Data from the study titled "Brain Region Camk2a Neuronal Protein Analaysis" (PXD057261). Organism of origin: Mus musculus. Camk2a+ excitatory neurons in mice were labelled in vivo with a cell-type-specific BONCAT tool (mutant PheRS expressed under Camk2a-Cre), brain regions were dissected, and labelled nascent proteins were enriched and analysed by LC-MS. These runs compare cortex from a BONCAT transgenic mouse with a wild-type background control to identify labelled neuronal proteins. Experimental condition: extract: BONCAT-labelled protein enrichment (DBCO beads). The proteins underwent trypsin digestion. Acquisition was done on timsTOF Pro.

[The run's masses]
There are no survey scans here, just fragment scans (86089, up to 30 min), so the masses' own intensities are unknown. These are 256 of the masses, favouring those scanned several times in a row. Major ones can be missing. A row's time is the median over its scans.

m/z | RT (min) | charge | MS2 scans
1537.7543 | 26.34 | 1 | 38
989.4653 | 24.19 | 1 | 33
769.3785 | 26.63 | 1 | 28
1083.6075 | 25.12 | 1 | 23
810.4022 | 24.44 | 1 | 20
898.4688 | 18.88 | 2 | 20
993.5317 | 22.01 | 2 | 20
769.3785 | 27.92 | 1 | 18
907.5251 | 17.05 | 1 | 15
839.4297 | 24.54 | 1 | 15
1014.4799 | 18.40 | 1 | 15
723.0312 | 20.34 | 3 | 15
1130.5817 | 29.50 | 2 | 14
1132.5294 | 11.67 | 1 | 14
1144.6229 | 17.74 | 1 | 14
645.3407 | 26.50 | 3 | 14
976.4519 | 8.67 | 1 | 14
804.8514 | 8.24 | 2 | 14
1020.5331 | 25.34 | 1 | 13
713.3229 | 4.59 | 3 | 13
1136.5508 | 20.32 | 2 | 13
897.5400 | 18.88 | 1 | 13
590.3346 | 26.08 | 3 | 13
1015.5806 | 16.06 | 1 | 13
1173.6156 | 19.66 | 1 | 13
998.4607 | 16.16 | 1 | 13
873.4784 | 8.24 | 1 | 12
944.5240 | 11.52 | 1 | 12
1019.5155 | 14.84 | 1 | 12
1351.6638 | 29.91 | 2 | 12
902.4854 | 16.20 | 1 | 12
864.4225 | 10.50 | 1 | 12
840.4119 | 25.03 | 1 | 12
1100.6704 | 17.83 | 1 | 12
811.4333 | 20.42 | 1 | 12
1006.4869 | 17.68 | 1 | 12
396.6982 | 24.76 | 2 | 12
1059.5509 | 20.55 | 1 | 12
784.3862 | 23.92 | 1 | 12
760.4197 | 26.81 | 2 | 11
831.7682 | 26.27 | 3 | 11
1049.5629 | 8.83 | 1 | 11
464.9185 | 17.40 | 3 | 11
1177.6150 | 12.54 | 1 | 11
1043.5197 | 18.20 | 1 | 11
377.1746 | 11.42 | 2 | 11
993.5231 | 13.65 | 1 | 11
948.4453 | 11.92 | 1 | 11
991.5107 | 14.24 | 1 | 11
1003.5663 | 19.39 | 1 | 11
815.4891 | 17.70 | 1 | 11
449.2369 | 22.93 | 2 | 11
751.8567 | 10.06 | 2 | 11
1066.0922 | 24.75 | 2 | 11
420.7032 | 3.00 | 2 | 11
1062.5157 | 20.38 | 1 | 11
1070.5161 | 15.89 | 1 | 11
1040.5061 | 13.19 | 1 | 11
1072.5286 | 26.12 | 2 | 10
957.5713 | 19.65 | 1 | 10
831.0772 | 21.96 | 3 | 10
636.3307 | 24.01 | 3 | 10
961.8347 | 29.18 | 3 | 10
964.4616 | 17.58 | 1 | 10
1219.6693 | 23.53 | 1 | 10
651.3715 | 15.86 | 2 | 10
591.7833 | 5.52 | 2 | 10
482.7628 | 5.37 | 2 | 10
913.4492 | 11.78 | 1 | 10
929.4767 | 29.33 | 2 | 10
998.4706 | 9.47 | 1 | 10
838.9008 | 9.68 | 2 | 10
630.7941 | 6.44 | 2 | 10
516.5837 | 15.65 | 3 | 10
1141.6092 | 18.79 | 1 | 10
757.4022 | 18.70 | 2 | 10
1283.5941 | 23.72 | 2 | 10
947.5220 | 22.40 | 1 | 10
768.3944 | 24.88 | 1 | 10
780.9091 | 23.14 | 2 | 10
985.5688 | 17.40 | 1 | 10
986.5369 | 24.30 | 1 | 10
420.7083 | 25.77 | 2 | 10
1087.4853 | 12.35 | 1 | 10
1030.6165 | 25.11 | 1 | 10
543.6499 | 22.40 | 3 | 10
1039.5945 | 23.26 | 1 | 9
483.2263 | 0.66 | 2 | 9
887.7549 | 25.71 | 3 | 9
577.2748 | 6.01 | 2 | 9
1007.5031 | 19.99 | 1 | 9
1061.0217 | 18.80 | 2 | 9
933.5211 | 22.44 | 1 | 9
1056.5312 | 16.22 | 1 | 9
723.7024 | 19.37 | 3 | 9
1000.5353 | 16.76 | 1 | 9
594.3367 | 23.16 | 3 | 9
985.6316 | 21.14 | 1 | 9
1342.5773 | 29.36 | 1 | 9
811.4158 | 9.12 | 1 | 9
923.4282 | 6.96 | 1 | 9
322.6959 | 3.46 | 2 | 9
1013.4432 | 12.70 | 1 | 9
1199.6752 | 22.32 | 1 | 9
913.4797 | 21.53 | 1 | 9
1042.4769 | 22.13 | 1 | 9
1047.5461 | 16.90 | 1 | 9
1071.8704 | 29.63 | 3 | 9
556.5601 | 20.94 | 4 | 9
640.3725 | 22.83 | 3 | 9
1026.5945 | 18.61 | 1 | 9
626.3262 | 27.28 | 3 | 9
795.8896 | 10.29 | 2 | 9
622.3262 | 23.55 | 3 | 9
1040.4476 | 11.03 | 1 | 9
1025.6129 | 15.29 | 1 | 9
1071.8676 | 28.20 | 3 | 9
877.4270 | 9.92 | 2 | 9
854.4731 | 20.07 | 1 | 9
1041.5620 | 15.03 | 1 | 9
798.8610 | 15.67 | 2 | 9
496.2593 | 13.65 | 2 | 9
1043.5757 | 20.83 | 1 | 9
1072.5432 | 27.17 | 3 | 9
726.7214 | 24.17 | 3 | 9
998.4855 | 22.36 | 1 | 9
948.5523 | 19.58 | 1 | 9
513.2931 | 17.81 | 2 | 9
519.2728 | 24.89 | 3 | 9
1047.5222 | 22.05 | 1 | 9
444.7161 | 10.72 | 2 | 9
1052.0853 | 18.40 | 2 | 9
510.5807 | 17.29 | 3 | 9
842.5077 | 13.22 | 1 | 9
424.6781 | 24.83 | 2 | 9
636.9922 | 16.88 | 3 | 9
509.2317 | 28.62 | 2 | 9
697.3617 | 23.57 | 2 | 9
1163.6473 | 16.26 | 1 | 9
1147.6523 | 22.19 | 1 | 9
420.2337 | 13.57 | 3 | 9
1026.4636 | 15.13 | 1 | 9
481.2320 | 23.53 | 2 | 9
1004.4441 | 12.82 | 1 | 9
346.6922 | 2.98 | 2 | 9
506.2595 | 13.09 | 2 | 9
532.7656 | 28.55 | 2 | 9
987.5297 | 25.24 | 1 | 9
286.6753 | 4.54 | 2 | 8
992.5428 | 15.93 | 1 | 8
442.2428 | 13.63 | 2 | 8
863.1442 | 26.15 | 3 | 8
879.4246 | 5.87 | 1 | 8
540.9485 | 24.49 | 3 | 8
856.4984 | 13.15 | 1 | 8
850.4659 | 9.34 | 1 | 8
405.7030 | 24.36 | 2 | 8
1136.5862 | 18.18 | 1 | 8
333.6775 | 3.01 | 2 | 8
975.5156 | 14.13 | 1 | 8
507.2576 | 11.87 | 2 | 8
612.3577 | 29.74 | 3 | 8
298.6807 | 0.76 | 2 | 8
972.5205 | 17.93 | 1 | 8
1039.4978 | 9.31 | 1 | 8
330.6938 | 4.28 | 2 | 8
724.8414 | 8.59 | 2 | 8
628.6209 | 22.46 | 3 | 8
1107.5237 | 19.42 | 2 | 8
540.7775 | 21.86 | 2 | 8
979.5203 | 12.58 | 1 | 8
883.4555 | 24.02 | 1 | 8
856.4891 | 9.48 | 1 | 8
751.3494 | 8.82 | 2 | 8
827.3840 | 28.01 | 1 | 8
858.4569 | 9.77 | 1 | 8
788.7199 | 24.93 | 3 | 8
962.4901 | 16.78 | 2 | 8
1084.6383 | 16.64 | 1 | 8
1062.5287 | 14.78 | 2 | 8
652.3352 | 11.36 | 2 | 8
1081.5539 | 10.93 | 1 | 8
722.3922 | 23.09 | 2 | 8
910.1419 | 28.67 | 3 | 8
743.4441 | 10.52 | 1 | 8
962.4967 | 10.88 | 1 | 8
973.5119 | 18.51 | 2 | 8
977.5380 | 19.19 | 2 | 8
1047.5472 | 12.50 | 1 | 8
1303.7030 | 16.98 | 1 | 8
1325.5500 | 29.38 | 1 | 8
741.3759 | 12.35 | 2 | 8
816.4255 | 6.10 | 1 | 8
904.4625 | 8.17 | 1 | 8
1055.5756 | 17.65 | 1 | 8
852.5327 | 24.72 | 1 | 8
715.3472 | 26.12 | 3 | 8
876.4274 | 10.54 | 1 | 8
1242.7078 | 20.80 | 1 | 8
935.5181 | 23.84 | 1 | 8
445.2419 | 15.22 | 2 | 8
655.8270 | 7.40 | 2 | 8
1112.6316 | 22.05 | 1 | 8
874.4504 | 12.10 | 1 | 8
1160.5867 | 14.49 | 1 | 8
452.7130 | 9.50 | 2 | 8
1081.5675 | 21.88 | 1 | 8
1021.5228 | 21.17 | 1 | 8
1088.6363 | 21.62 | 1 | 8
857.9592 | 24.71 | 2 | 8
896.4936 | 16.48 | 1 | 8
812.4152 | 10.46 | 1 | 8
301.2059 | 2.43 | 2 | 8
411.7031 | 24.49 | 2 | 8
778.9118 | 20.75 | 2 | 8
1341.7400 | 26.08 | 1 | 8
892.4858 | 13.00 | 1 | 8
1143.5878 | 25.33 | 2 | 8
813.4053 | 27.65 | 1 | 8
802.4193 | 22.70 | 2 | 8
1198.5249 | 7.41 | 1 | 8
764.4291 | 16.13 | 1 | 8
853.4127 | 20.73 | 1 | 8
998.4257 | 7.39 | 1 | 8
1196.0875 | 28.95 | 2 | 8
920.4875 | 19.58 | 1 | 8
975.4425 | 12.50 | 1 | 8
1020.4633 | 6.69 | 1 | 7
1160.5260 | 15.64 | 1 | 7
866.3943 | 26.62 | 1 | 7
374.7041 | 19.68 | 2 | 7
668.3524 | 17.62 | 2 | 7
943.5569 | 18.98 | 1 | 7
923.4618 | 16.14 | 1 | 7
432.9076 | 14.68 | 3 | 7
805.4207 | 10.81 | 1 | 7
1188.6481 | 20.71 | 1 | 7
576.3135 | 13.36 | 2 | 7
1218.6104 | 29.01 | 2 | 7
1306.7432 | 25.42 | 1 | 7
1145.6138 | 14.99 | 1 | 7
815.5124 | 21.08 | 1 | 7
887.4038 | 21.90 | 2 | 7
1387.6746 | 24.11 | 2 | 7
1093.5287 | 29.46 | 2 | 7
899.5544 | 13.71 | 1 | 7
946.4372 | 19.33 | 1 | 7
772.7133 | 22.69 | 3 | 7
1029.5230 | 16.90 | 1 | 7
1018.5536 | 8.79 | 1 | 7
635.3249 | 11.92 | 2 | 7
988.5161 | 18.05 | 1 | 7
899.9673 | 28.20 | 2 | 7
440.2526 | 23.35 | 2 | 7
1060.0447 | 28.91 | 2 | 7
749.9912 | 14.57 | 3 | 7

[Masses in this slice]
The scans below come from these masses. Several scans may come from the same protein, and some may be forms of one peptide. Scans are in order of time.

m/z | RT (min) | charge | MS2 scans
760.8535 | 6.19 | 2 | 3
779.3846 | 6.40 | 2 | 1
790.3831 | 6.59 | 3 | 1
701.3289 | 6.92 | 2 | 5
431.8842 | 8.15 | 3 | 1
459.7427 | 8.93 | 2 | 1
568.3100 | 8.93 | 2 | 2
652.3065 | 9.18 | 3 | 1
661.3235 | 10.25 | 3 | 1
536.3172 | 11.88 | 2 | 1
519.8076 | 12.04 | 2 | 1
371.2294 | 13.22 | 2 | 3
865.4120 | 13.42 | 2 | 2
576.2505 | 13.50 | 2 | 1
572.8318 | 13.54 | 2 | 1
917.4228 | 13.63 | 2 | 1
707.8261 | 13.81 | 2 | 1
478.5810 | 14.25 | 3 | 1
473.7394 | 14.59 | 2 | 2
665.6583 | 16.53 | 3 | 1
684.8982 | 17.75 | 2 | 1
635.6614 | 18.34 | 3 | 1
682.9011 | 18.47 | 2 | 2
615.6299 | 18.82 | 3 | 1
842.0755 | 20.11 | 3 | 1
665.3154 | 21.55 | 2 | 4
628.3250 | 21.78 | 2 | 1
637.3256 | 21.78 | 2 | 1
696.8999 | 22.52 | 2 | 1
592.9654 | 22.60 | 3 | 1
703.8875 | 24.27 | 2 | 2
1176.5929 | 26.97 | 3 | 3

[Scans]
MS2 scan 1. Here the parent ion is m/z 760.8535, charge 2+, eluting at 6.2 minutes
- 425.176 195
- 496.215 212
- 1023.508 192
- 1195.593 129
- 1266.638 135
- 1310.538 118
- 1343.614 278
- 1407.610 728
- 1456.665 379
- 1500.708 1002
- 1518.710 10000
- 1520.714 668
Best candidate: IPPEEM[+15.9949]KEM[+15.9949]EQK
P(correct): 0.60
Close rivals: something else (confidence 0.40)
From: Cytoplasmic dynein 1 light intermediate chain 1 (Dync1li1, Q8R1Q8), if the peptide is right
Fragment assignments: y10 (1310.538), y11 (1407.610), y11-CH4SO (1343.614)
Likely also present: HDATASSSTTAAATAR (2+, m/z 759.86): b4 (425.176), b5 (496.215), y11 (1023.508), y13 (1195.593)

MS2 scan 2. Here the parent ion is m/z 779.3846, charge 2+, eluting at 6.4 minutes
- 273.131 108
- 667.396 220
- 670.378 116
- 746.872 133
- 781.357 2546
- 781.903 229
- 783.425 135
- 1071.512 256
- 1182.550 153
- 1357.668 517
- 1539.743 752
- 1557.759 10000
Best candidate: SLASQSSDDHLNKR
P(correct): 0.60
Close rivals: something else (confidence 0.40)
From: Nuclear envelope pore membrane protein POM 121 (Pom121, Q8K3Z9), if the peptide is right
Fragment assignments: y5 (667.396), y9 (1071.512), y12 (1357.668), y10-NH3 (1182.550), precursor (1557.759)

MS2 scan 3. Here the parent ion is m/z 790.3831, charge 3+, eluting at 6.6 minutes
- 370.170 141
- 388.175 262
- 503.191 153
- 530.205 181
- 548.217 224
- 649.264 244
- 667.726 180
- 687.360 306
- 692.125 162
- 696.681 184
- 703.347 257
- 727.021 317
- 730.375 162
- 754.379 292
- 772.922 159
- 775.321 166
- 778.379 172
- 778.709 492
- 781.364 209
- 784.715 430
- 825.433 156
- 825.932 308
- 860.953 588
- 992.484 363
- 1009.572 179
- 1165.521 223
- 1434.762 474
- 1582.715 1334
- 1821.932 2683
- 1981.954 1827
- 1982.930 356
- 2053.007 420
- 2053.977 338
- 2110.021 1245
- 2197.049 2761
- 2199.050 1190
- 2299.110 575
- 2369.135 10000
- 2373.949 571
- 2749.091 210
Best candidate: ATSGAC[+57.0215]TASQPQEAPPKPAEDKK
P(correct): 0.90
From: Putative lipid scramblase CLPTM1 (Clptm1, Q8VBZ3)
Fragment assignments: y6 (687.360), y9 (1009.572), y13 (1434.762), y15²⁺ (825.433), y16²⁺ (860.953), y17 (1821.932), y18 (1981.954), y19 (2053.007), y20 (2110.021), y21 (2197.049), b5 (388.175), b6 (548.217), b7 (649.264), y14-H2O²⁺ (772.922), b5-H2O (370.170), b6-H2O (530.205), precursor-NH3³⁺ (784.715), precursor (2369.135), y15²⁺+i (825.932)

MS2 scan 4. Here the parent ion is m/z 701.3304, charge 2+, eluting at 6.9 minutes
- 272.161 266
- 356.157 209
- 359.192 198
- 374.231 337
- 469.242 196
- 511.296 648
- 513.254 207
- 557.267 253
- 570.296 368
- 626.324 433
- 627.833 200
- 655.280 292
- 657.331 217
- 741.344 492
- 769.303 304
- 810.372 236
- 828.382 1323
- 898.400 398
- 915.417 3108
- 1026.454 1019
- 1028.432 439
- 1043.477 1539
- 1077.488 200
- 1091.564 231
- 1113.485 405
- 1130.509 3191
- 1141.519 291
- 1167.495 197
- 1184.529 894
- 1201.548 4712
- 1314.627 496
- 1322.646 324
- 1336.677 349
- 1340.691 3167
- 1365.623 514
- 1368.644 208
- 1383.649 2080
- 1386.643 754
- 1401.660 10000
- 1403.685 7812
Best candidate: SLASQSSDDHLNK
P(correct): 0.99
From: Nuclear envelope pore membrane protein POM 121 (Pom121, Q8K3Z9)
Fragment assignments: y4 (511.296), y5 (626.324), y6 (741.344), y7 (828.382), y8 (915.417), y9 (1043.477), y10 (1130.509), y11 (1201.548), y12 (1314.627), b3 (272.161), b4 (359.192), b10 (1028.432), b11 (1141.519), y7-H2O (810.372), y8-NH3 (898.400), y9-NH3 (1026.454), y10-NH3 (1113.485), y11-NH3 (1184.529), b5-H2O (469.242), b6-NH3 (557.267), precursor (1401.660)

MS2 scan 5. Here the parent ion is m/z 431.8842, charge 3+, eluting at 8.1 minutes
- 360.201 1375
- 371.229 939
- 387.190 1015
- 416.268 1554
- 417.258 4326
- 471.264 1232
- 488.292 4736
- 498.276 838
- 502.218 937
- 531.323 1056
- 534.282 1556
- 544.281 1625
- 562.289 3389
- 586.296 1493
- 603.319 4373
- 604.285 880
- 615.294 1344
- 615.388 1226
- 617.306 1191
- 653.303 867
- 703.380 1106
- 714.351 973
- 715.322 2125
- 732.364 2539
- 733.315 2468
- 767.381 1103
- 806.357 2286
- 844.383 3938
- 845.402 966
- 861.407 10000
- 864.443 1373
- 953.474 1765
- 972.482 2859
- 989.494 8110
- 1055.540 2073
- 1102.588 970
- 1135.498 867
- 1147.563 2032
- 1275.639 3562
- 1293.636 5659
Best candidate: [+27.9949]-YLKEEDANRK
P(correct): 0.90
From: Cell adhesion molecule 2 (Cadm2, Q8BLQ9)
Fragment assignments: y3 (417.258), y4 (488.292), y5 (603.319), y6 (732.364), y7 (861.407), y8 (989.494), y9 (1102.588), b4 (562.289), b6 (806.357), y4-NH3 (471.264), y5-NH3 (586.296), y6-H2O (714.351), y7-NH3 (844.383), y8-NH3 (972.482), b4-H2O (544.281), precursor (1293.636), LKE internal (371.229), KEE internal (387.190), KEED internal (502.218)

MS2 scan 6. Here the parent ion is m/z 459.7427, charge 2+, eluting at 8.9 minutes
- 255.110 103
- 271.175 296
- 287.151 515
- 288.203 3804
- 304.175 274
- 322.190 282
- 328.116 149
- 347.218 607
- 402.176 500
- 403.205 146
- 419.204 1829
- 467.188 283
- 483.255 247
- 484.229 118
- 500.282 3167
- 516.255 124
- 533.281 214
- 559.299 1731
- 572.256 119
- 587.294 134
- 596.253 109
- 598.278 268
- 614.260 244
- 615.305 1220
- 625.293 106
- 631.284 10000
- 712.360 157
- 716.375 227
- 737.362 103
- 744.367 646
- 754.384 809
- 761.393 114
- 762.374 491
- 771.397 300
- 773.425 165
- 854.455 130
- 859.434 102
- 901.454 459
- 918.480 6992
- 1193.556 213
Best candidate: FRDPDLR
P(correct): 0.99
From: RNA binding protein fox-1 homolog 3 (Rbfox3, Q8BIF2) (or a close relative)
Fragment assignments: y2 (288.203), y4 (500.282), y5 (615.305), b2 (304.175), b3 (419.204), b4 (516.255), b5 (631.284), b6 (744.367), y2-NH3 (271.175), y4-NH3 (483.255), y5-NH3 (598.278), y6-NH3 (754.384), b2-NH3 (287.151), b3-NH3 (402.176), b5-NH3 (614.260), a6 (716.375), precursor (918.480), DPD internal (328.116)

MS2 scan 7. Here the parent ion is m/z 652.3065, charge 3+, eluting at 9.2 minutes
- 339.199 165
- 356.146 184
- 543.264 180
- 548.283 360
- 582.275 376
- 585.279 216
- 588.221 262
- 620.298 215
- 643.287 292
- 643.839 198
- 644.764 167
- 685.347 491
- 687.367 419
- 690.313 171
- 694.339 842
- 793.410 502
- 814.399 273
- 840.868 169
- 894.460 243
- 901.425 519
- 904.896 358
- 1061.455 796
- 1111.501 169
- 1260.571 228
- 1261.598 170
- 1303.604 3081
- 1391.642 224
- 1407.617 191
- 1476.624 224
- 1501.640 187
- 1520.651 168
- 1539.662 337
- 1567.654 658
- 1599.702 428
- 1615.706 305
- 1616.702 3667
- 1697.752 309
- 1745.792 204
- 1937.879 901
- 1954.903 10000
Best candidate: [-18.0106]-EVKPEEVTC[+57.0215]SEHC[+57.0215]LQK
P(correct): 0.70
Close rivals: something else (confidence 0.30)
From: Mitochondrial import inner membrane translocase subunit Tim9 (Timm9, Q9WV98), if the peptide is right
Fragment assignments: y4 (548.283), y5 (685.347), y6 (814.399), y7 (901.425), y8 (1061.455), y13 (1616.702), y14³⁺ (582.275), b3 (339.199), b6 (694.339), b7 (793.410), b8 (894.460), b12 (1407.617), b13 (1567.654), b14²⁺ (840.868), b15²⁺ (904.896), y12-H2O (1501.640), y13-NH3 (1599.702), a13 (1539.662), precursor (1954.903), PEE internal (356.146)

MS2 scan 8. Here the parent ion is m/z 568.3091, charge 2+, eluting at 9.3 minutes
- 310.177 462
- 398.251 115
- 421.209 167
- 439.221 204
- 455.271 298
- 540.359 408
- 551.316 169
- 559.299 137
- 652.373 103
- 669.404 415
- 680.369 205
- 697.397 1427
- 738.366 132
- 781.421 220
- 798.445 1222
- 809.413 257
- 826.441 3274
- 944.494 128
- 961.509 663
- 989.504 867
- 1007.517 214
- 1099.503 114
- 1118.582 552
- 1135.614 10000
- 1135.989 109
Best candidate: RIQGIEEYK
P(correct): 0.99
From: Cytoplasmic dynein 1 light intermediate chain 1 (Dync1li1, Q8R1Q8)
Fragment assignments: y2 (310.177), y3 (439.221), y6 (738.366), b3 (398.251), b4 (455.271), b6 (697.397), b7 (826.441), b8 (989.504), y3-H2O (421.209), b6-NH3 (680.369), b7-NH3 (809.413), a6 (669.404), a7 (798.445), a8 (961.509), precursor-H2O²⁺ (559.299), precursor (1135.614)

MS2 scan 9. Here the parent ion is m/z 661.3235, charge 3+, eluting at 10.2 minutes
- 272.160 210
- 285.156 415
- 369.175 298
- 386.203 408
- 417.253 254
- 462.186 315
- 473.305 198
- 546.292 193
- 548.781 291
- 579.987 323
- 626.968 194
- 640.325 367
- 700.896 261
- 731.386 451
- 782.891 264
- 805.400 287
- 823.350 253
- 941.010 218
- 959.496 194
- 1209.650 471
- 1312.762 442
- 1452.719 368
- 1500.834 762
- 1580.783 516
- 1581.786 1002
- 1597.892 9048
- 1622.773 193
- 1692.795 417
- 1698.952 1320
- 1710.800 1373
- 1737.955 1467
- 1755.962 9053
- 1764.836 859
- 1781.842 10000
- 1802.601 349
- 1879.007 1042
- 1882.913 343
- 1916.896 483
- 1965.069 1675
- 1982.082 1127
Best candidate: TVAEEDQLHLDGQENKR
P(correct): 0.99
From: Nuclear envelope pore membrane protein POM 121 (Pom121, Q8K3Z9)
Fragment assignments: y3 (417.253), y4 (546.292), y6 (731.386), y8 (959.496), y9²⁺ (548.781), y10 (1209.650), y12 (1452.719), y13 (1581.786), y14 (1710.800), y15 (1781.842), b3 (272.160), y14-H2O (1692.795), y15-NH3 (1764.836)

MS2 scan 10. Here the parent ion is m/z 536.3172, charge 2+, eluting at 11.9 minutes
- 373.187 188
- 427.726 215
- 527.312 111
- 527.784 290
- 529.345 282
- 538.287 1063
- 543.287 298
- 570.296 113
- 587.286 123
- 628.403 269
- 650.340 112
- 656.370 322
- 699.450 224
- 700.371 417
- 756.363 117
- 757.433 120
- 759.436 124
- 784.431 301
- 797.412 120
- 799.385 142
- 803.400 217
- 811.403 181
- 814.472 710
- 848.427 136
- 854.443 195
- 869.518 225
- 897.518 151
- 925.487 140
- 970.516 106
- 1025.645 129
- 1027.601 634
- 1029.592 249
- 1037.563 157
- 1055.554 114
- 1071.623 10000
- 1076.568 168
Best candidate: TRDAVLQLR
P(correct): 0.99
From: Mitochondrial nicotinamide adenine dinucleotide transporter SLC25A51 (Slc25a51, Q5HZI9)
Fragment assignments: y4 (529.345), y5 (628.403), y6 (699.450), y7 (814.472), b3 (373.187), b5 (543.287), b6 (656.370), b7 (784.431), b8 (897.518), a8 (869.518), precursor-H2O²⁺ (527.312), precursor (1071.623)

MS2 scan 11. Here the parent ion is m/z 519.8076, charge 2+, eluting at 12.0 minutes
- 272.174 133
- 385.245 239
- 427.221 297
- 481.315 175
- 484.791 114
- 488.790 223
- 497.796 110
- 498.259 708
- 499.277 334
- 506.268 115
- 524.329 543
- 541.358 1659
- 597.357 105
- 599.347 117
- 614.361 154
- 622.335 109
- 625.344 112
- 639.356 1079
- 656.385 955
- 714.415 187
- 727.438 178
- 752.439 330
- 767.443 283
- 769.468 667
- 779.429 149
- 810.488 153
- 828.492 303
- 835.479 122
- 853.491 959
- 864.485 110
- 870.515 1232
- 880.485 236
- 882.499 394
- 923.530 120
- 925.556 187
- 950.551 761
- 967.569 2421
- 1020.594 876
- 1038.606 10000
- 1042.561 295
Best candidate: APTIDIRPR
P(correct): 0.99
From: Gamma-aminobutyric acid receptor subunit gamma-2 (Gabrg2, P22723)
Fragment assignments: y2 (272.174), y4 (541.358), y5 (656.385), y6 (769.468), y7 (870.515), y8 (967.569), b5 (498.259), b7 (767.443), b8 (864.485), y4-NH3 (524.329), y5-NH3 (639.356), y6-NH3 (752.439), y7-NH3 (853.491), y8-NH3 (950.551), precursor (1038.606), PTID internal (427.221)

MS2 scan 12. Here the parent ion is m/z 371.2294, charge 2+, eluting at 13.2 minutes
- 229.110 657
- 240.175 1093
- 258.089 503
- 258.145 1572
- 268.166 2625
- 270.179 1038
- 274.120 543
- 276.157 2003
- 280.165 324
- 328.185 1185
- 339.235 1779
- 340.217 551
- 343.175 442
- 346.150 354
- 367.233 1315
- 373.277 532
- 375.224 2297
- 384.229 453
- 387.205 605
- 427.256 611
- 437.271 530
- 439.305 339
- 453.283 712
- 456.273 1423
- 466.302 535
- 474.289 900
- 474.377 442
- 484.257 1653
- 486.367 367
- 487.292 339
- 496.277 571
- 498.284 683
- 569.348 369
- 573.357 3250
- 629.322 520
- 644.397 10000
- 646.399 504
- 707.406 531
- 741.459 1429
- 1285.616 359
Best candidate: PAVVVEK
P(correct): 0.99
From: Cytoplasmic dynein 1 light intermediate chain 1 (Dync1li1, Q8R1Q8)
Fragment assignments: y2 (276.157), y3 (375.224), y4 (474.289), y5 (573.357), y6 (644.397), b3 (268.166), b4 (367.233), b5 (466.302), y2-H2O (258.145), AVV internal (270.179), VVE internal (328.185), VVVE internal (427.256)

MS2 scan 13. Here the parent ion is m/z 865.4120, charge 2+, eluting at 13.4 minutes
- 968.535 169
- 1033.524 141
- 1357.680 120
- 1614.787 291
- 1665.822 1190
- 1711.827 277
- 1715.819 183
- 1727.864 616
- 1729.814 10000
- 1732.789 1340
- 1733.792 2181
Best candidate: DGAELPDPDRM[+15.9949]VVSGR
P(correct): 0.60
Close rivals: something else (confidence 0.40)
From: Cell adhesion molecule 2 (Cadm2, Q8BLQ9), if the peptide is right
Fragment assignments: y12 (1357.680), y15 (1614.787), precursor (1729.814)

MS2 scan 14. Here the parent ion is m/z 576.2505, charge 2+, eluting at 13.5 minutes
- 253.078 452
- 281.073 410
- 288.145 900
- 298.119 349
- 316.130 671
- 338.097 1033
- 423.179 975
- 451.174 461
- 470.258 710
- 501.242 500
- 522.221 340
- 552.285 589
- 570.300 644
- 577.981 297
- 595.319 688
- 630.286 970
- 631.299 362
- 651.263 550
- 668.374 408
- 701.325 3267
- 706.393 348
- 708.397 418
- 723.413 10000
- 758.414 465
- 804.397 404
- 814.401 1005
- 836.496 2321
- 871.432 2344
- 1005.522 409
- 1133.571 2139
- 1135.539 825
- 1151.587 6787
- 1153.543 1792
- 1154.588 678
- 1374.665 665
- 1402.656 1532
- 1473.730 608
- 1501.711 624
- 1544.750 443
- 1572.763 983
Best candidate: C[+39.9949]HGIAEYYR
P(correct): 0.75
Close rivals: something else (confidence 0.25)
From: Mitochondrial nicotinamide adenine dinucleotide transporter SLC25A51 (Slc25a51, Q5HZI9), if the peptide is right
Fragment assignments: y3 (501.242), y4 (630.286), y5 (701.325), y6 (814.401), y7 (871.432), b2 (281.073), b3 (338.097), b4 (451.174), b5 (522.221), b6 (651.263), a2 (253.078), a4 (423.179)

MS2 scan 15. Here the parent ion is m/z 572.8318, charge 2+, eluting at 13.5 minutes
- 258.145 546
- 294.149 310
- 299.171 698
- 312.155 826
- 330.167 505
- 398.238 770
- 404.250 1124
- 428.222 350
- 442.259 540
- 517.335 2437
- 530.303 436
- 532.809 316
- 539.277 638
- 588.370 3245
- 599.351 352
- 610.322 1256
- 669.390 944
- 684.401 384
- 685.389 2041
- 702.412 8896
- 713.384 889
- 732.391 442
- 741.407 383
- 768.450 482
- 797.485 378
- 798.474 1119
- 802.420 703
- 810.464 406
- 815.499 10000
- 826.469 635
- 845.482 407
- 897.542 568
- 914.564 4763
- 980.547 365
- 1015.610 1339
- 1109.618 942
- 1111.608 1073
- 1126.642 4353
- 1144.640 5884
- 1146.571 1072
Best candidate: ETVLNALKEK
P(correct): 0.99
From: Nuclear envelope pore membrane protein POM 121 (Pom121, Q8K3Z9)
Fragment assignments: y3 (404.250), y4 (517.335), y5 (588.370), y6 (702.412), y7 (815.499), y8 (914.564), y9 (1015.610), b3 (330.167), b7 (741.407), y2-H2O (258.145), y6-H2O (684.401), y6-NH3 (685.389), y7-H2O (797.485), y7-NH3 (798.474), y8-NH3 (897.542), b3-H2O (312.155), b5-H2O (539.277), b6-H2O (610.322), b9-H2O (980.547), LNA internal (299.171), VLNA internal (398.238)

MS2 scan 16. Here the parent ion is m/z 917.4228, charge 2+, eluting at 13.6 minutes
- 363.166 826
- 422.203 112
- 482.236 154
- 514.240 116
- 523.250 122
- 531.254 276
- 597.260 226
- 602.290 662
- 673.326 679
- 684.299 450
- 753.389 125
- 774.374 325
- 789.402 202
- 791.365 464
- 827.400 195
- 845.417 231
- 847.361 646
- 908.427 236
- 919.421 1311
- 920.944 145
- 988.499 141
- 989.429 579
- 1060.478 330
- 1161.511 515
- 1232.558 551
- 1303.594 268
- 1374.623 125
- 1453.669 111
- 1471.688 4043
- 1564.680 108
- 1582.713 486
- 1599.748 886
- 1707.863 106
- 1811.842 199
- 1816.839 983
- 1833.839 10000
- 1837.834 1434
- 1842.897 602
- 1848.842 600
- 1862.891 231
Best candidate: YAQPAAATAAAYSDSYGR
P(correct): 0.99
From: RNA binding protein fox-1 homolog 3 (Rbfox3, Q8BIF2)
Fragment assignments: y4 (482.236), y5 (597.260), y6 (684.299), y7 (847.361), y9 (989.429), y10 (1060.478), y11 (1161.511), y12 (1232.558), y13 (1303.594), y14 (1374.623), y15 (1471.688), y16 (1599.748), b3 (363.166), b5 (531.254), b6 (602.290), b7 (673.326), b8 (774.374), b9 (845.417), y15-H2O (1453.669), y16-NH3 (1582.713), y16-H2O²⁺ (791.365), b9-H2O (827.400), precursor-H2O²⁺ (908.427), precursor (1833.839)

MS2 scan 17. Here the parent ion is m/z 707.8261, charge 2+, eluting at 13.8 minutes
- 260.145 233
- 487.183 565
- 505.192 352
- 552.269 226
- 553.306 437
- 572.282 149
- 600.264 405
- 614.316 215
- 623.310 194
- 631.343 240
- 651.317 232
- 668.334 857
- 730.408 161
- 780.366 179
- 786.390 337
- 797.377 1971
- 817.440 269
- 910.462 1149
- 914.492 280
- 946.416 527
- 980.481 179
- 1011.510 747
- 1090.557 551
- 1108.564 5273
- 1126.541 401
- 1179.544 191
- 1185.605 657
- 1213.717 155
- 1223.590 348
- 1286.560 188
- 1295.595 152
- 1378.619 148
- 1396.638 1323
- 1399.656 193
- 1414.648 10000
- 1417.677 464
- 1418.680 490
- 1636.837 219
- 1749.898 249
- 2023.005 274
Best candidate: [+27.9949]-YDPTIEDSYRK
P(correct): 0.90
From: GTPase HRas (Hras, Q61411) (or a close relative)
Fragment assignments: y4 (553.306), y5 (668.334), y6 (797.377), y7 (910.462), y8 (1011.510), y9 (1108.564), y10 (1223.590), b4 (505.192), y9-H2O (1090.557), b4-H2O (487.183), b5-H2O (600.264), precursor (1414.648)

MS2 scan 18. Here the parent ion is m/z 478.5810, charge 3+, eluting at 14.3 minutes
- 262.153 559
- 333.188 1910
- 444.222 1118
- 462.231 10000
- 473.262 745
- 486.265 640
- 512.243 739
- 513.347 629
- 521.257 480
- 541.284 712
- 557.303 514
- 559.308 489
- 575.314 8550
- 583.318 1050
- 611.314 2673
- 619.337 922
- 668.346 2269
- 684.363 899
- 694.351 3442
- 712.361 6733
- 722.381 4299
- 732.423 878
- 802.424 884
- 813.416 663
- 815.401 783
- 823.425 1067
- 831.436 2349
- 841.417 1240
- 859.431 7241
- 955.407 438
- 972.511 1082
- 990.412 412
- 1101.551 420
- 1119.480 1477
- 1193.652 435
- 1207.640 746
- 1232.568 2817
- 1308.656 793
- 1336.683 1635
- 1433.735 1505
Best candidate: PEREVTFLEASR
P(correct): 0.99
From: Ras-related protein Rab-4B (Rab4b, Q91ZR1)
Fragment assignments: y2 (262.153), y3 (333.188), y4 (462.231), y5 (575.314), y6 (722.381), y7 (823.425), y10 (1207.640), y11 (1336.683), b4 (512.243), b5 (611.314), b6 (712.361), b7 (859.431), b8 (972.511), b9 (1101.551), y4-H2O (444.222), y5-H2O (557.303), b6-H2O (694.351), b7-H2O (841.417), a5 (583.318), a6 (684.363), a7 (831.436), precursor (1433.735), REVT internal (486.265)

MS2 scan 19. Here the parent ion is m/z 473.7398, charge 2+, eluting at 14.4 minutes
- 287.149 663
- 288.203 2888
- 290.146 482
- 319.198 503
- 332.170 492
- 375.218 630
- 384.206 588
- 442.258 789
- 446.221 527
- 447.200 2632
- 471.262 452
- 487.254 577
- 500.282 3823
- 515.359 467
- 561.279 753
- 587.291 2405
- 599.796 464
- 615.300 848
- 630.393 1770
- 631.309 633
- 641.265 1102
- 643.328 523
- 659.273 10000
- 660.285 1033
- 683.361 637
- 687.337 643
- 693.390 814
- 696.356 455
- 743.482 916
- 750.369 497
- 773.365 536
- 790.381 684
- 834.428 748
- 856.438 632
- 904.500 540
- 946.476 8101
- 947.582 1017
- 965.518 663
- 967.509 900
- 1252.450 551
Relative to scan 6, this peptide measures about 27.99 Da heavier. The peaks in common include that scan's y2, y4 and y5. Shifted by that mass: scan 6's b2 to 332.170, b3 to 447.200, b5 to 659.273.
Best candidate: [+27.9949]-FRDPDLR
P(correct): 0.55
Close rivals: something else (confidence 0.45)
From: RNA binding protein fox-1 homolog 3 (Rbfox3, Q8BIF2) (or a close relative), if the peptide is right
Fragment assignments: y2 (288.203), y4 (500.282), y5 (615.300), b2 (332.170), b3 (447.200), b5 (659.273), b5-H2O (641.265), precursor (946.476)

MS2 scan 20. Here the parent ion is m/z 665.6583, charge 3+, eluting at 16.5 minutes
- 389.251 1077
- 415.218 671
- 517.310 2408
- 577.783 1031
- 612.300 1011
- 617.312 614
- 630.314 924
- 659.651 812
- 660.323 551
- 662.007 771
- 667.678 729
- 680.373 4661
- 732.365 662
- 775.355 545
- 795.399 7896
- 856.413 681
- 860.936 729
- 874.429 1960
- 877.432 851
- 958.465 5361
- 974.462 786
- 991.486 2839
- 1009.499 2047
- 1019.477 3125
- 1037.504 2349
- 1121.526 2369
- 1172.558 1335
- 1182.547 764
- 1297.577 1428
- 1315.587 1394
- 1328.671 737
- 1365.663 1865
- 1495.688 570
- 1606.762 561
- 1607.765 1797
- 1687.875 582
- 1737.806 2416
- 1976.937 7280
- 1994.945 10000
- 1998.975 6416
Best candidate: EKEKDPFYYDYQTLR
P(correct): 0.99
From: FXYD domain-containing ion transport regulator 6 (Fxyd6, Q9D164)
Fragment assignments: y3 (389.251), y4 (517.310), y5 (680.373), y6 (795.399), y7 (958.465), y8 (1121.526), y10 (1365.663), y13 (1737.806), b5 (630.314), b7 (874.429), b8 (1037.504), b10 (1315.587), b5-H2O (612.300), b7-H2O (856.413), b8-H2O (1019.477), b9-H2O (1182.547), b10-H2O (1297.577), a8 (1009.499), precursor-H2O³⁺ (659.651), precursor (1994.945)

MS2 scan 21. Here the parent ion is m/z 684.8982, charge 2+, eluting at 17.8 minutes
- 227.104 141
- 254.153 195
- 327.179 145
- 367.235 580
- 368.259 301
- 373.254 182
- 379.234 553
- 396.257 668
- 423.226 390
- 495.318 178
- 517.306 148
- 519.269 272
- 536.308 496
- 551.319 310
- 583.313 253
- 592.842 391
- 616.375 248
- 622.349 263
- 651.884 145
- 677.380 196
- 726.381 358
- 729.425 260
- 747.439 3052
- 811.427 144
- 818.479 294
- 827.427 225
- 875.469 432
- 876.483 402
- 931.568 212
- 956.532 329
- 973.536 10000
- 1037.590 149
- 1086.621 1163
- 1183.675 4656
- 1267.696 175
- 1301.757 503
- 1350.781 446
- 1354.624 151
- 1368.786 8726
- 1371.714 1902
Best candidate: GKPLPEPVLW[+3.9949]TK
P(correct): 0.85
Close rivals: something else (confidence 0.15)
From: Cell adhesion molecule 2 (Cadm2, Q8BLQ9)
Fragment assignments: y4 (551.319), y6 (747.439), y7 (876.483), y8 (973.536), y9 (1086.621), y10 (1183.675), b4 (396.257), b6 (622.349), b8 (818.479), b9 (931.568), y6-H2O (729.425), b4-NH3 (379.234), precursor (1368.786), PE internal (227.104), PEPV internal (423.226), PEPVL internal (536.308), PEPVLW[+3.9949] internal (726.381)

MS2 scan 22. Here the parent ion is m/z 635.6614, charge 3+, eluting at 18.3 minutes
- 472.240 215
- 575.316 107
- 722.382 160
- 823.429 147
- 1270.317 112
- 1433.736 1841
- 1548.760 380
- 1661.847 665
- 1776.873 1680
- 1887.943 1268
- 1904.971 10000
Compared with scan 18, this peptide measures about 471.24 Da heavier. Shared peaks include that scan's y5, y6 and y7.
Best candidate: KDLDPEREVTFLEASR
P(correct): 0.90
From: Ras-related protein Rab-4B (Rab4b, Q91ZR1)
Fragment assignments: y5 (575.316), y6 (722.382), y7 (823.429), y12 (1433.736), y13 (1548.760), y14 (1661.847), y15 (1776.873), b4 (472.240), precursor (1904.971)

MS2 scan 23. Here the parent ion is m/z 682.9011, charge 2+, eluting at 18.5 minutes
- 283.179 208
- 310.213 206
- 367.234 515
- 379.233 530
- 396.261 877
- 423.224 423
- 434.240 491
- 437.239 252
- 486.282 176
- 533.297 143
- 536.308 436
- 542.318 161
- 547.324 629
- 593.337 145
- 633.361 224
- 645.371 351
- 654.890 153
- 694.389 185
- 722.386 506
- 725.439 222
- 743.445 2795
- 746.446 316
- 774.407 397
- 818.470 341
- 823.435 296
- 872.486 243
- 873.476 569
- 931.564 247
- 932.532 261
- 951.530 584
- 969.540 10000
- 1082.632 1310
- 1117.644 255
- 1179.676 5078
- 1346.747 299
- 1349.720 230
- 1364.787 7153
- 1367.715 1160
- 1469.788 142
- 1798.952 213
Against scan 21, this peptide measures about 3.99 Da lighter. The peaks in common include scan 21's b4, b8 and b9. Moved by the same mass: that scan's y4 to 547.324, y6 to 743.445, y7 to 872.486, y8 to 969.540, y9 to 1082.632.
Best candidate: GKPLPEPVLWTK
P(correct): 0.99
From: Cell adhesion molecule 2 (Cadm2, Q8BLQ9)
Fragment assignments: y3 (434.240), y4 (547.324), y6 (743.445), y7 (872.486), y8 (969.540), y9 (1082.632), y10 (1179.676), b3 (283.179), b4 (396.261), b8 (818.470), b9 (931.564), b10 (1117.644), y6-H2O (725.439), y8-H2O (951.530), y9-NH3²⁺ (533.297), b4-NH3 (379.233), precursor (1364.787), PVL internal (310.213), PEPV internal (423.224), PLPE internal (437.239), PEPVL internal (536.308), PLPEPV internal (633.361), PEPVLW internal (722.386)

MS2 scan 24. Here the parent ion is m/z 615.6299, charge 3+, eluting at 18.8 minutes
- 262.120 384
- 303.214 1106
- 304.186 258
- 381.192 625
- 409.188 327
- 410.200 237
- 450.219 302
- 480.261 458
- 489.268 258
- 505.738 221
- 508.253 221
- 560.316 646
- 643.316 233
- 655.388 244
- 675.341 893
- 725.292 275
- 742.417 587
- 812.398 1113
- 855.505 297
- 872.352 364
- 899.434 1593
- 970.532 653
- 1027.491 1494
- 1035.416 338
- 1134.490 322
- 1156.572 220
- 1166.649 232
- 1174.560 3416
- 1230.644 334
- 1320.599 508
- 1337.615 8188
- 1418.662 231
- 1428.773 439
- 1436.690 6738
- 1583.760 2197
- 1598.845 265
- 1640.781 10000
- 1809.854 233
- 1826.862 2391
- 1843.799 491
Best candidate: not identified

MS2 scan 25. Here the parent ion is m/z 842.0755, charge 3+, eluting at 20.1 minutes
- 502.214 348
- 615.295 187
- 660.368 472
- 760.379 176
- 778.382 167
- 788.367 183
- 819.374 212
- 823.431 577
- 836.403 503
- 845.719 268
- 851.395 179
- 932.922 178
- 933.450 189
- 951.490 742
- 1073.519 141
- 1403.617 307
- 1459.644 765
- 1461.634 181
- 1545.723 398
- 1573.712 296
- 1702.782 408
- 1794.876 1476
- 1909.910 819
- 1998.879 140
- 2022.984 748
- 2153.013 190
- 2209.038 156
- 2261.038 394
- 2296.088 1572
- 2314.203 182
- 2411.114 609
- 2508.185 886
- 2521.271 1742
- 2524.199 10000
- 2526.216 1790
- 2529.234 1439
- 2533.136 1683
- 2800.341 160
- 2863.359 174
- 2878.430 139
Best candidate: IDSGELDPERM[+15.9949]GSGIQYGDISLR
P(correct): 0.90
From: Ras-related protein Rab-4B (Rab4b, Q91ZR1)
Fragment assignments: y6 (660.368), y7 (823.431), y8 (951.490), y16 (1794.876), y17 (1909.910), y18 (2022.984), y20 (2209.038), y21 (2296.088), y22 (2411.114), b5 (502.214), b6 (615.295), b13 (1403.617), b15 (1573.712), b16²⁺ (851.395), b17²⁺ (932.922), a15 (1545.723), precursor-NH3³⁺ (836.403), precursor (2524.199)

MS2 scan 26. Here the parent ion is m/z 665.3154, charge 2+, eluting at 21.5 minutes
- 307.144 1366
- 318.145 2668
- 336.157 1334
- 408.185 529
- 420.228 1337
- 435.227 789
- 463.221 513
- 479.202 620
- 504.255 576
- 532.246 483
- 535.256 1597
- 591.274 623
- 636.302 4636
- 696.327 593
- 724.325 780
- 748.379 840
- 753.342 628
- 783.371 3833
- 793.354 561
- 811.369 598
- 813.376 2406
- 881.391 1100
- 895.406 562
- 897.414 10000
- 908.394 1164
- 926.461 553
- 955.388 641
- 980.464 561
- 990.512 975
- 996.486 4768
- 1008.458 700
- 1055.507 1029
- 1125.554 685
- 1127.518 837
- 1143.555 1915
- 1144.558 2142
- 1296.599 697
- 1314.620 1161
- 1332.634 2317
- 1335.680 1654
Best candidate: none found

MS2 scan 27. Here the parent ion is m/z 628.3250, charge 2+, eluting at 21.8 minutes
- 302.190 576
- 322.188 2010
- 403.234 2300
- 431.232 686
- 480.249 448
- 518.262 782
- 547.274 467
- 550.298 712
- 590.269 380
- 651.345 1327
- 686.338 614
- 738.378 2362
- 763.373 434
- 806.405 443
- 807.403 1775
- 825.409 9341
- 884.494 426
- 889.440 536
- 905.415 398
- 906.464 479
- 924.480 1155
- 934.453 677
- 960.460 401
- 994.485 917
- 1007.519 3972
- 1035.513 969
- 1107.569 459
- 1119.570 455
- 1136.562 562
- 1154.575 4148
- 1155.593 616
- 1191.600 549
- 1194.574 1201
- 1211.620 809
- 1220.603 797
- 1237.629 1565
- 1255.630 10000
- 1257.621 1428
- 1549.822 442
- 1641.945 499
Best candidate: TFT[-18.0106]VSSTLDFR
P(correct): 0.85
Close rivals: something else (confidence 0.15)
From: Cell adhesion molecule 2 (Cadm2, Q8BLQ9)
Fragment assignments: y2 (322.188), y4 (550.298), y5 (651.345), y6 (738.378), y7 (825.409), y8 (924.480), y9 (1007.519), y10 (1154.575), b4 (431.232), b5 (518.262), b9 (934.453), y7-H2O (807.403), y8-H2O (906.464), y10-H2O (1136.562), a4 (403.234), precursor (1255.630)

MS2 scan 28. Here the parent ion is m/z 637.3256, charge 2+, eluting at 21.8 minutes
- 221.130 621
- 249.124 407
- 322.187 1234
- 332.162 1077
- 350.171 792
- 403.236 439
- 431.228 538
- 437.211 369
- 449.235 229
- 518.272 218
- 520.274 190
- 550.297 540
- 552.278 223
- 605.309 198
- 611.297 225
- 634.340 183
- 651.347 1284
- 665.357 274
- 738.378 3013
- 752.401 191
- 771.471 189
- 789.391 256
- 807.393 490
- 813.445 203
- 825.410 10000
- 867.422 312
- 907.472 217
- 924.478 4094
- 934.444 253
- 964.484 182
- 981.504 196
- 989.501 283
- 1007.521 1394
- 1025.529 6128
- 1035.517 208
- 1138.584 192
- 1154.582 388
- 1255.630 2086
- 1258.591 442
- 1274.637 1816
Against scan 27, this peptide measures about 18.00 Da heavier. The peaks in common include scan 27's y2, y4, y5, y6, y7 and y8. Shifted by that mass: that scan's b4 to 449.235, y9 to 1025.529.
Best candidate: TFTVSSTLDFR
P(correct): 0.99
From: Cell adhesion molecule 2 (Cadm2, Q8BLQ9)
Fragment assignments: y2 (322.187), y3 (437.211), y4 (550.297), y5 (651.347), y6 (738.378), y7 (825.410), y8 (924.478), y9 (1025.529), b2 (249.124), b3 (350.171), b4 (449.235), y7-H2O (807.393), y9-H2O (1007.521), y10-H2O (1154.582), b3-H2O (332.162), b4-H2O (431.228), b9-H2O (934.444), a2 (221.130)

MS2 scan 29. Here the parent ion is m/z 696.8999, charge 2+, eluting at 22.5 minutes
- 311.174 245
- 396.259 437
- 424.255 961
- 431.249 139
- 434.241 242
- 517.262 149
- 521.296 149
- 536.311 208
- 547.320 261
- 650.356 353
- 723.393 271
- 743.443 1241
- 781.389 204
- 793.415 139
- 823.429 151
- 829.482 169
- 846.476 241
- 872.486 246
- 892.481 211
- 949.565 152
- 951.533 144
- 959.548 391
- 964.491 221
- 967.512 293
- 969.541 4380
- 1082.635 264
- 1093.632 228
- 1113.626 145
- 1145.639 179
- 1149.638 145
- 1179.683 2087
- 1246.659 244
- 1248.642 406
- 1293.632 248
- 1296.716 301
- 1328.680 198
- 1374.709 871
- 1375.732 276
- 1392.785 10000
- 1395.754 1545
Against scan 23, this peptide measures about 28.00 Da heavier. Shared peaks include scan 23's y3, y4, y6, y7, y8, y9 and y10. Moved by the same mass: scan 23's b3 to 311.174, b4 to 424.255, b8 to 846.476, b9 to 959.548, b10 to 1145.639.
Best candidate: [+27.9949]-GKPLPEPVLWTK
P(correct): 0.85
Close rivals: something else (confidence 0.15)
From: Cell adhesion molecule 2 (Cadm2, Q8BLQ9)
Fragment assignments: y3 (434.241), y4 (547.320), y6 (743.443), y7 (872.486), y8 (969.541), y9 (1082.635), y10 (1179.683), b3 (311.174), b4 (424.255), b6 (650.356), b8 (846.476), b9 (959.548), b10 (1145.639), b11 (1246.659), y8-H2O (951.533), a4 (396.259), precursor (1392.785), PEPVL internal (536.311)

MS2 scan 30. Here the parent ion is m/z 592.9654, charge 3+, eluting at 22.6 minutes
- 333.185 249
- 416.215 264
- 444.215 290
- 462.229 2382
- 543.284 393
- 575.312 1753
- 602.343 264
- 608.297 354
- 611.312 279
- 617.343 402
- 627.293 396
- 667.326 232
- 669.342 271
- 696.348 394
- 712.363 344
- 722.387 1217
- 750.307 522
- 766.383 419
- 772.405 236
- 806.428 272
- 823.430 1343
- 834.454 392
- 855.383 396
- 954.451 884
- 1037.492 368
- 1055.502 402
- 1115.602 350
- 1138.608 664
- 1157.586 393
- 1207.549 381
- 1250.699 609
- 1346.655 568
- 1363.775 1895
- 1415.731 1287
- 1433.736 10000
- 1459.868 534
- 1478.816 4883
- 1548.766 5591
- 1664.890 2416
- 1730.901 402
Compared with scan 22, this peptide measures about 128.09 Da lighter. Shared peaks include that scan's y5, y6, y7, y12 and y13.
Best candidate: DLDPEREVTFLEASR
P(correct): 0.99
From: Ras-related protein Rab-4B (Rab4b, Q91ZR1)
Fragment assignments: y3 (333.185), y4 (462.229), y5 (575.312), y6 (722.387), y7 (823.430), y12 (1433.736), y13 (1548.766), b7 (855.383), b8 (954.451), b9 (1055.502), y4-H2O (444.215), y12-H2O (1415.731), b9-H2O (1037.492), PEREV internal (611.312), PEREVT internal (712.363)

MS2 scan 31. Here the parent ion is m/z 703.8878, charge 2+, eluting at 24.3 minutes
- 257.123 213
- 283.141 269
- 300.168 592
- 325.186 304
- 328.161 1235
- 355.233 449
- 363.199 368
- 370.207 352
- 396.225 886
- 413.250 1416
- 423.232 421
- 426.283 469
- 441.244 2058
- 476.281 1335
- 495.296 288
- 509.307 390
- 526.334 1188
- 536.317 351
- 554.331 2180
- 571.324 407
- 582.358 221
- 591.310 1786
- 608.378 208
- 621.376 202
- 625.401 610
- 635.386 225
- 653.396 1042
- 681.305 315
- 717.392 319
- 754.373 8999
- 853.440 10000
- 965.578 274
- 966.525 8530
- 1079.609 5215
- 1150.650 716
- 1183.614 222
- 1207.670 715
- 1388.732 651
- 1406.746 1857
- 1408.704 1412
Best candidate: GAAGALLVYDITSR
P(correct): 0.99
From: Ras-related protein Rab-4B (Rab4b, Q91ZR1) (or a close relative)
Fragment assignments: y3 (363.199), y4 (476.281), y5 (591.310), y6 (754.373), y7 (853.440), y8 (966.525), y9 (1079.609), y10 (1150.650), y11 (1207.670), b4 (257.123), b5 (328.161), b6 (441.244), b7 (554.331), b8 (653.396), b6-H2O (423.232), b7-H2O (536.317), b8-H2O (635.386), a5 (300.168), a6 (413.250), a7 (526.334), a8 (625.401), GALL internal (355.233)

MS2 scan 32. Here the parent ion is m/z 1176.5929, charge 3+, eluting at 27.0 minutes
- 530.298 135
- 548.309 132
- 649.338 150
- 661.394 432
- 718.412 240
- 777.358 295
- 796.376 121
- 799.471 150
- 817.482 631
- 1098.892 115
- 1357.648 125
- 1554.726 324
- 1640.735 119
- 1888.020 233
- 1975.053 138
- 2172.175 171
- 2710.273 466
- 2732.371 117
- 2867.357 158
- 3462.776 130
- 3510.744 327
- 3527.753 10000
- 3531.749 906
Best candidate: AYLTVLGVPEKPQISGFSSPVM[+15.9949]EGDLM[+15.9949]QLTC[+57.0215]K
P(correct): 0.90
From: Cell adhesion molecule 2 (Cadm2, Q8BLQ9)
Fragment assignments: y5 (649.338), y6 (796.376), y13²⁺ (777.358), y14 (1640.735), y26 (2867.357), b5 (548.309), b6 (661.394), b7 (718.412), b8 (817.482), b18 (1888.020), b19 (1975.053), b26 (2732.371), b5-H2O (530.298), b8-H2O (799.471), precursor (3527.753)

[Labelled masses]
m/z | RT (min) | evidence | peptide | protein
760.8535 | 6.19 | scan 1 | IPPEEM[+15.9949]KEM[+15.9949]EQK (uncertain) | Dync1li1, if the peptide is right
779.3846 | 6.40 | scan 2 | SLASQSSDDHLNKR (uncertain) | Pom121, if the peptide is right
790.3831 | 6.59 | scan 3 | ATSGAC[+57.0215]TASQPQEAPPKPAEDKK | Clptm1
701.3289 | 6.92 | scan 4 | SLASQSSDDHLNK | Pom121
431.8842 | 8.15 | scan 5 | [+27.9949]-YLKEEDANRK | Cadm2
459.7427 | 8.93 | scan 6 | FRDPDLR | Rbfox3 (or a close relative)
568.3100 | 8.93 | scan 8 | RIQGIEEYK | Dync1li1
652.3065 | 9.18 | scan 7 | [-18.0106]-EVKPEEVTC[+57.0215]SEHC[+57.0215]LQK (uncertain) | Timm9, if the peptide is right
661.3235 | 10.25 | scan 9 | TVAEEDQLHLDGQENKR | Pom121
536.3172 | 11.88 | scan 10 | TRDAVLQLR | Slc25a51
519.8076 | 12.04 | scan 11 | APTIDIRPR | Gabrg2
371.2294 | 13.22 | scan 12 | PAVVVEK | Dync1li1
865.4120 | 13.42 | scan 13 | DGAELPDPDRM[+15.9949]VVSGR (uncertain) | Cadm2, if the peptide is right
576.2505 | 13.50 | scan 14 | C[+39.9949]HGIAEYYR (uncertain) | Slc25a51, if the peptide is right
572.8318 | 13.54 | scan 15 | ETVLNALKEK | Pom121
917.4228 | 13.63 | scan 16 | YAQPAAATAAAYSDSYGR | Rbfox3
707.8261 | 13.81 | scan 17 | [+27.9949]-YDPTIEDSYRK | Hras (or a close relative)
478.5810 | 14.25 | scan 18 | PEREVTFLEASR | Rab4b
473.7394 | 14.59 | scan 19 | [+27.9949]-FRDPDLR (uncertain) | Rbfox3 (or a close relative), if the peptide is right
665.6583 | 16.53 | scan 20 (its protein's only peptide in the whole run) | EKEKDPFYYDYQTLR | Fxyd6 (rests on one peptide)
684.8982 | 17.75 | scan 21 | GKPLPEPVLW[+3.9949]TK | Cadm2
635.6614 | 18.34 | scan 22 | KDLDPEREVTFLEASR | Rab4b
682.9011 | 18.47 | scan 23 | GKPLPEPVLWTK | Cadm2
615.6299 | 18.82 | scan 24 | no label | -
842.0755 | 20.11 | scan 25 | IDSGELDPERM[+15.9949]GSGIQYGDISLR | Rab4b
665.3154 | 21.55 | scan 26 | no label | -
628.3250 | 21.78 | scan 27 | TFT[-18.0106]VSSTLDFR | Cadm2
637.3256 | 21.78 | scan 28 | TFTVSSTLDFR | Cadm2
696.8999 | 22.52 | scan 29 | [+27.9949]-GKPLPEPVLWTK | Cadm2
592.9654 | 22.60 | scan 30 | DLDPEREVTFLEASR | Rab4b
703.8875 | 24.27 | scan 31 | GAAGALLVYDITSR | Rab4b (or a close relative)
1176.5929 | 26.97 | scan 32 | AYLTVLGVPEKPQISGFSSPVM[+15.9949]EGDLM[+15.9949]QLTC[+57.0215]K | Cadm2

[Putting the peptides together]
- Scans 4, 9 and 15: 3 peptides of Nuclear envelope pore membrane protein POM 121 (Pom121, Q8K3Z9). These scans cover residues 285-294, 298-314 and 349-361 of its 1200 residues. Scan 2 may belong here too.
- Scans 5, 21, 23, 27, 28, 29 and 32: 4 peptides of Cell adhesion molecule 2 (Cadm2, Q8BLQ9). These scans cover residues 116-147, 171-191 and 252-263 of its 435 residues. Scan 13 may belong here too.
- Scans 6 and 16: 2 peptides of RNA binding protein fox-1 homolog 3 (Rbfox3, Q8BIF2). These scans cover residues 110-116 and 320-337 of its 374 residues. 1 of the peptides could also come from a close relative. Scan 19 may belong here too.
- Scans 8 and 12: 2 peptides of Cytoplasmic dynein 1 light intermediate chain 1 (Dync1li1, Q8R1Q8). These scans cover residues 86-94 and 312-318 of its 523 residues. Scan 1 may belong here too.
- Scans 18, 22, 25, 30 and 31: 5 peptides of Ras-related protein Rab-4B (Rab4b, Q91ZR1). These scans cover residues 80-93, 123-138 and 173-195 of its 213 residues. 1 of the peptides could also come from a close relative.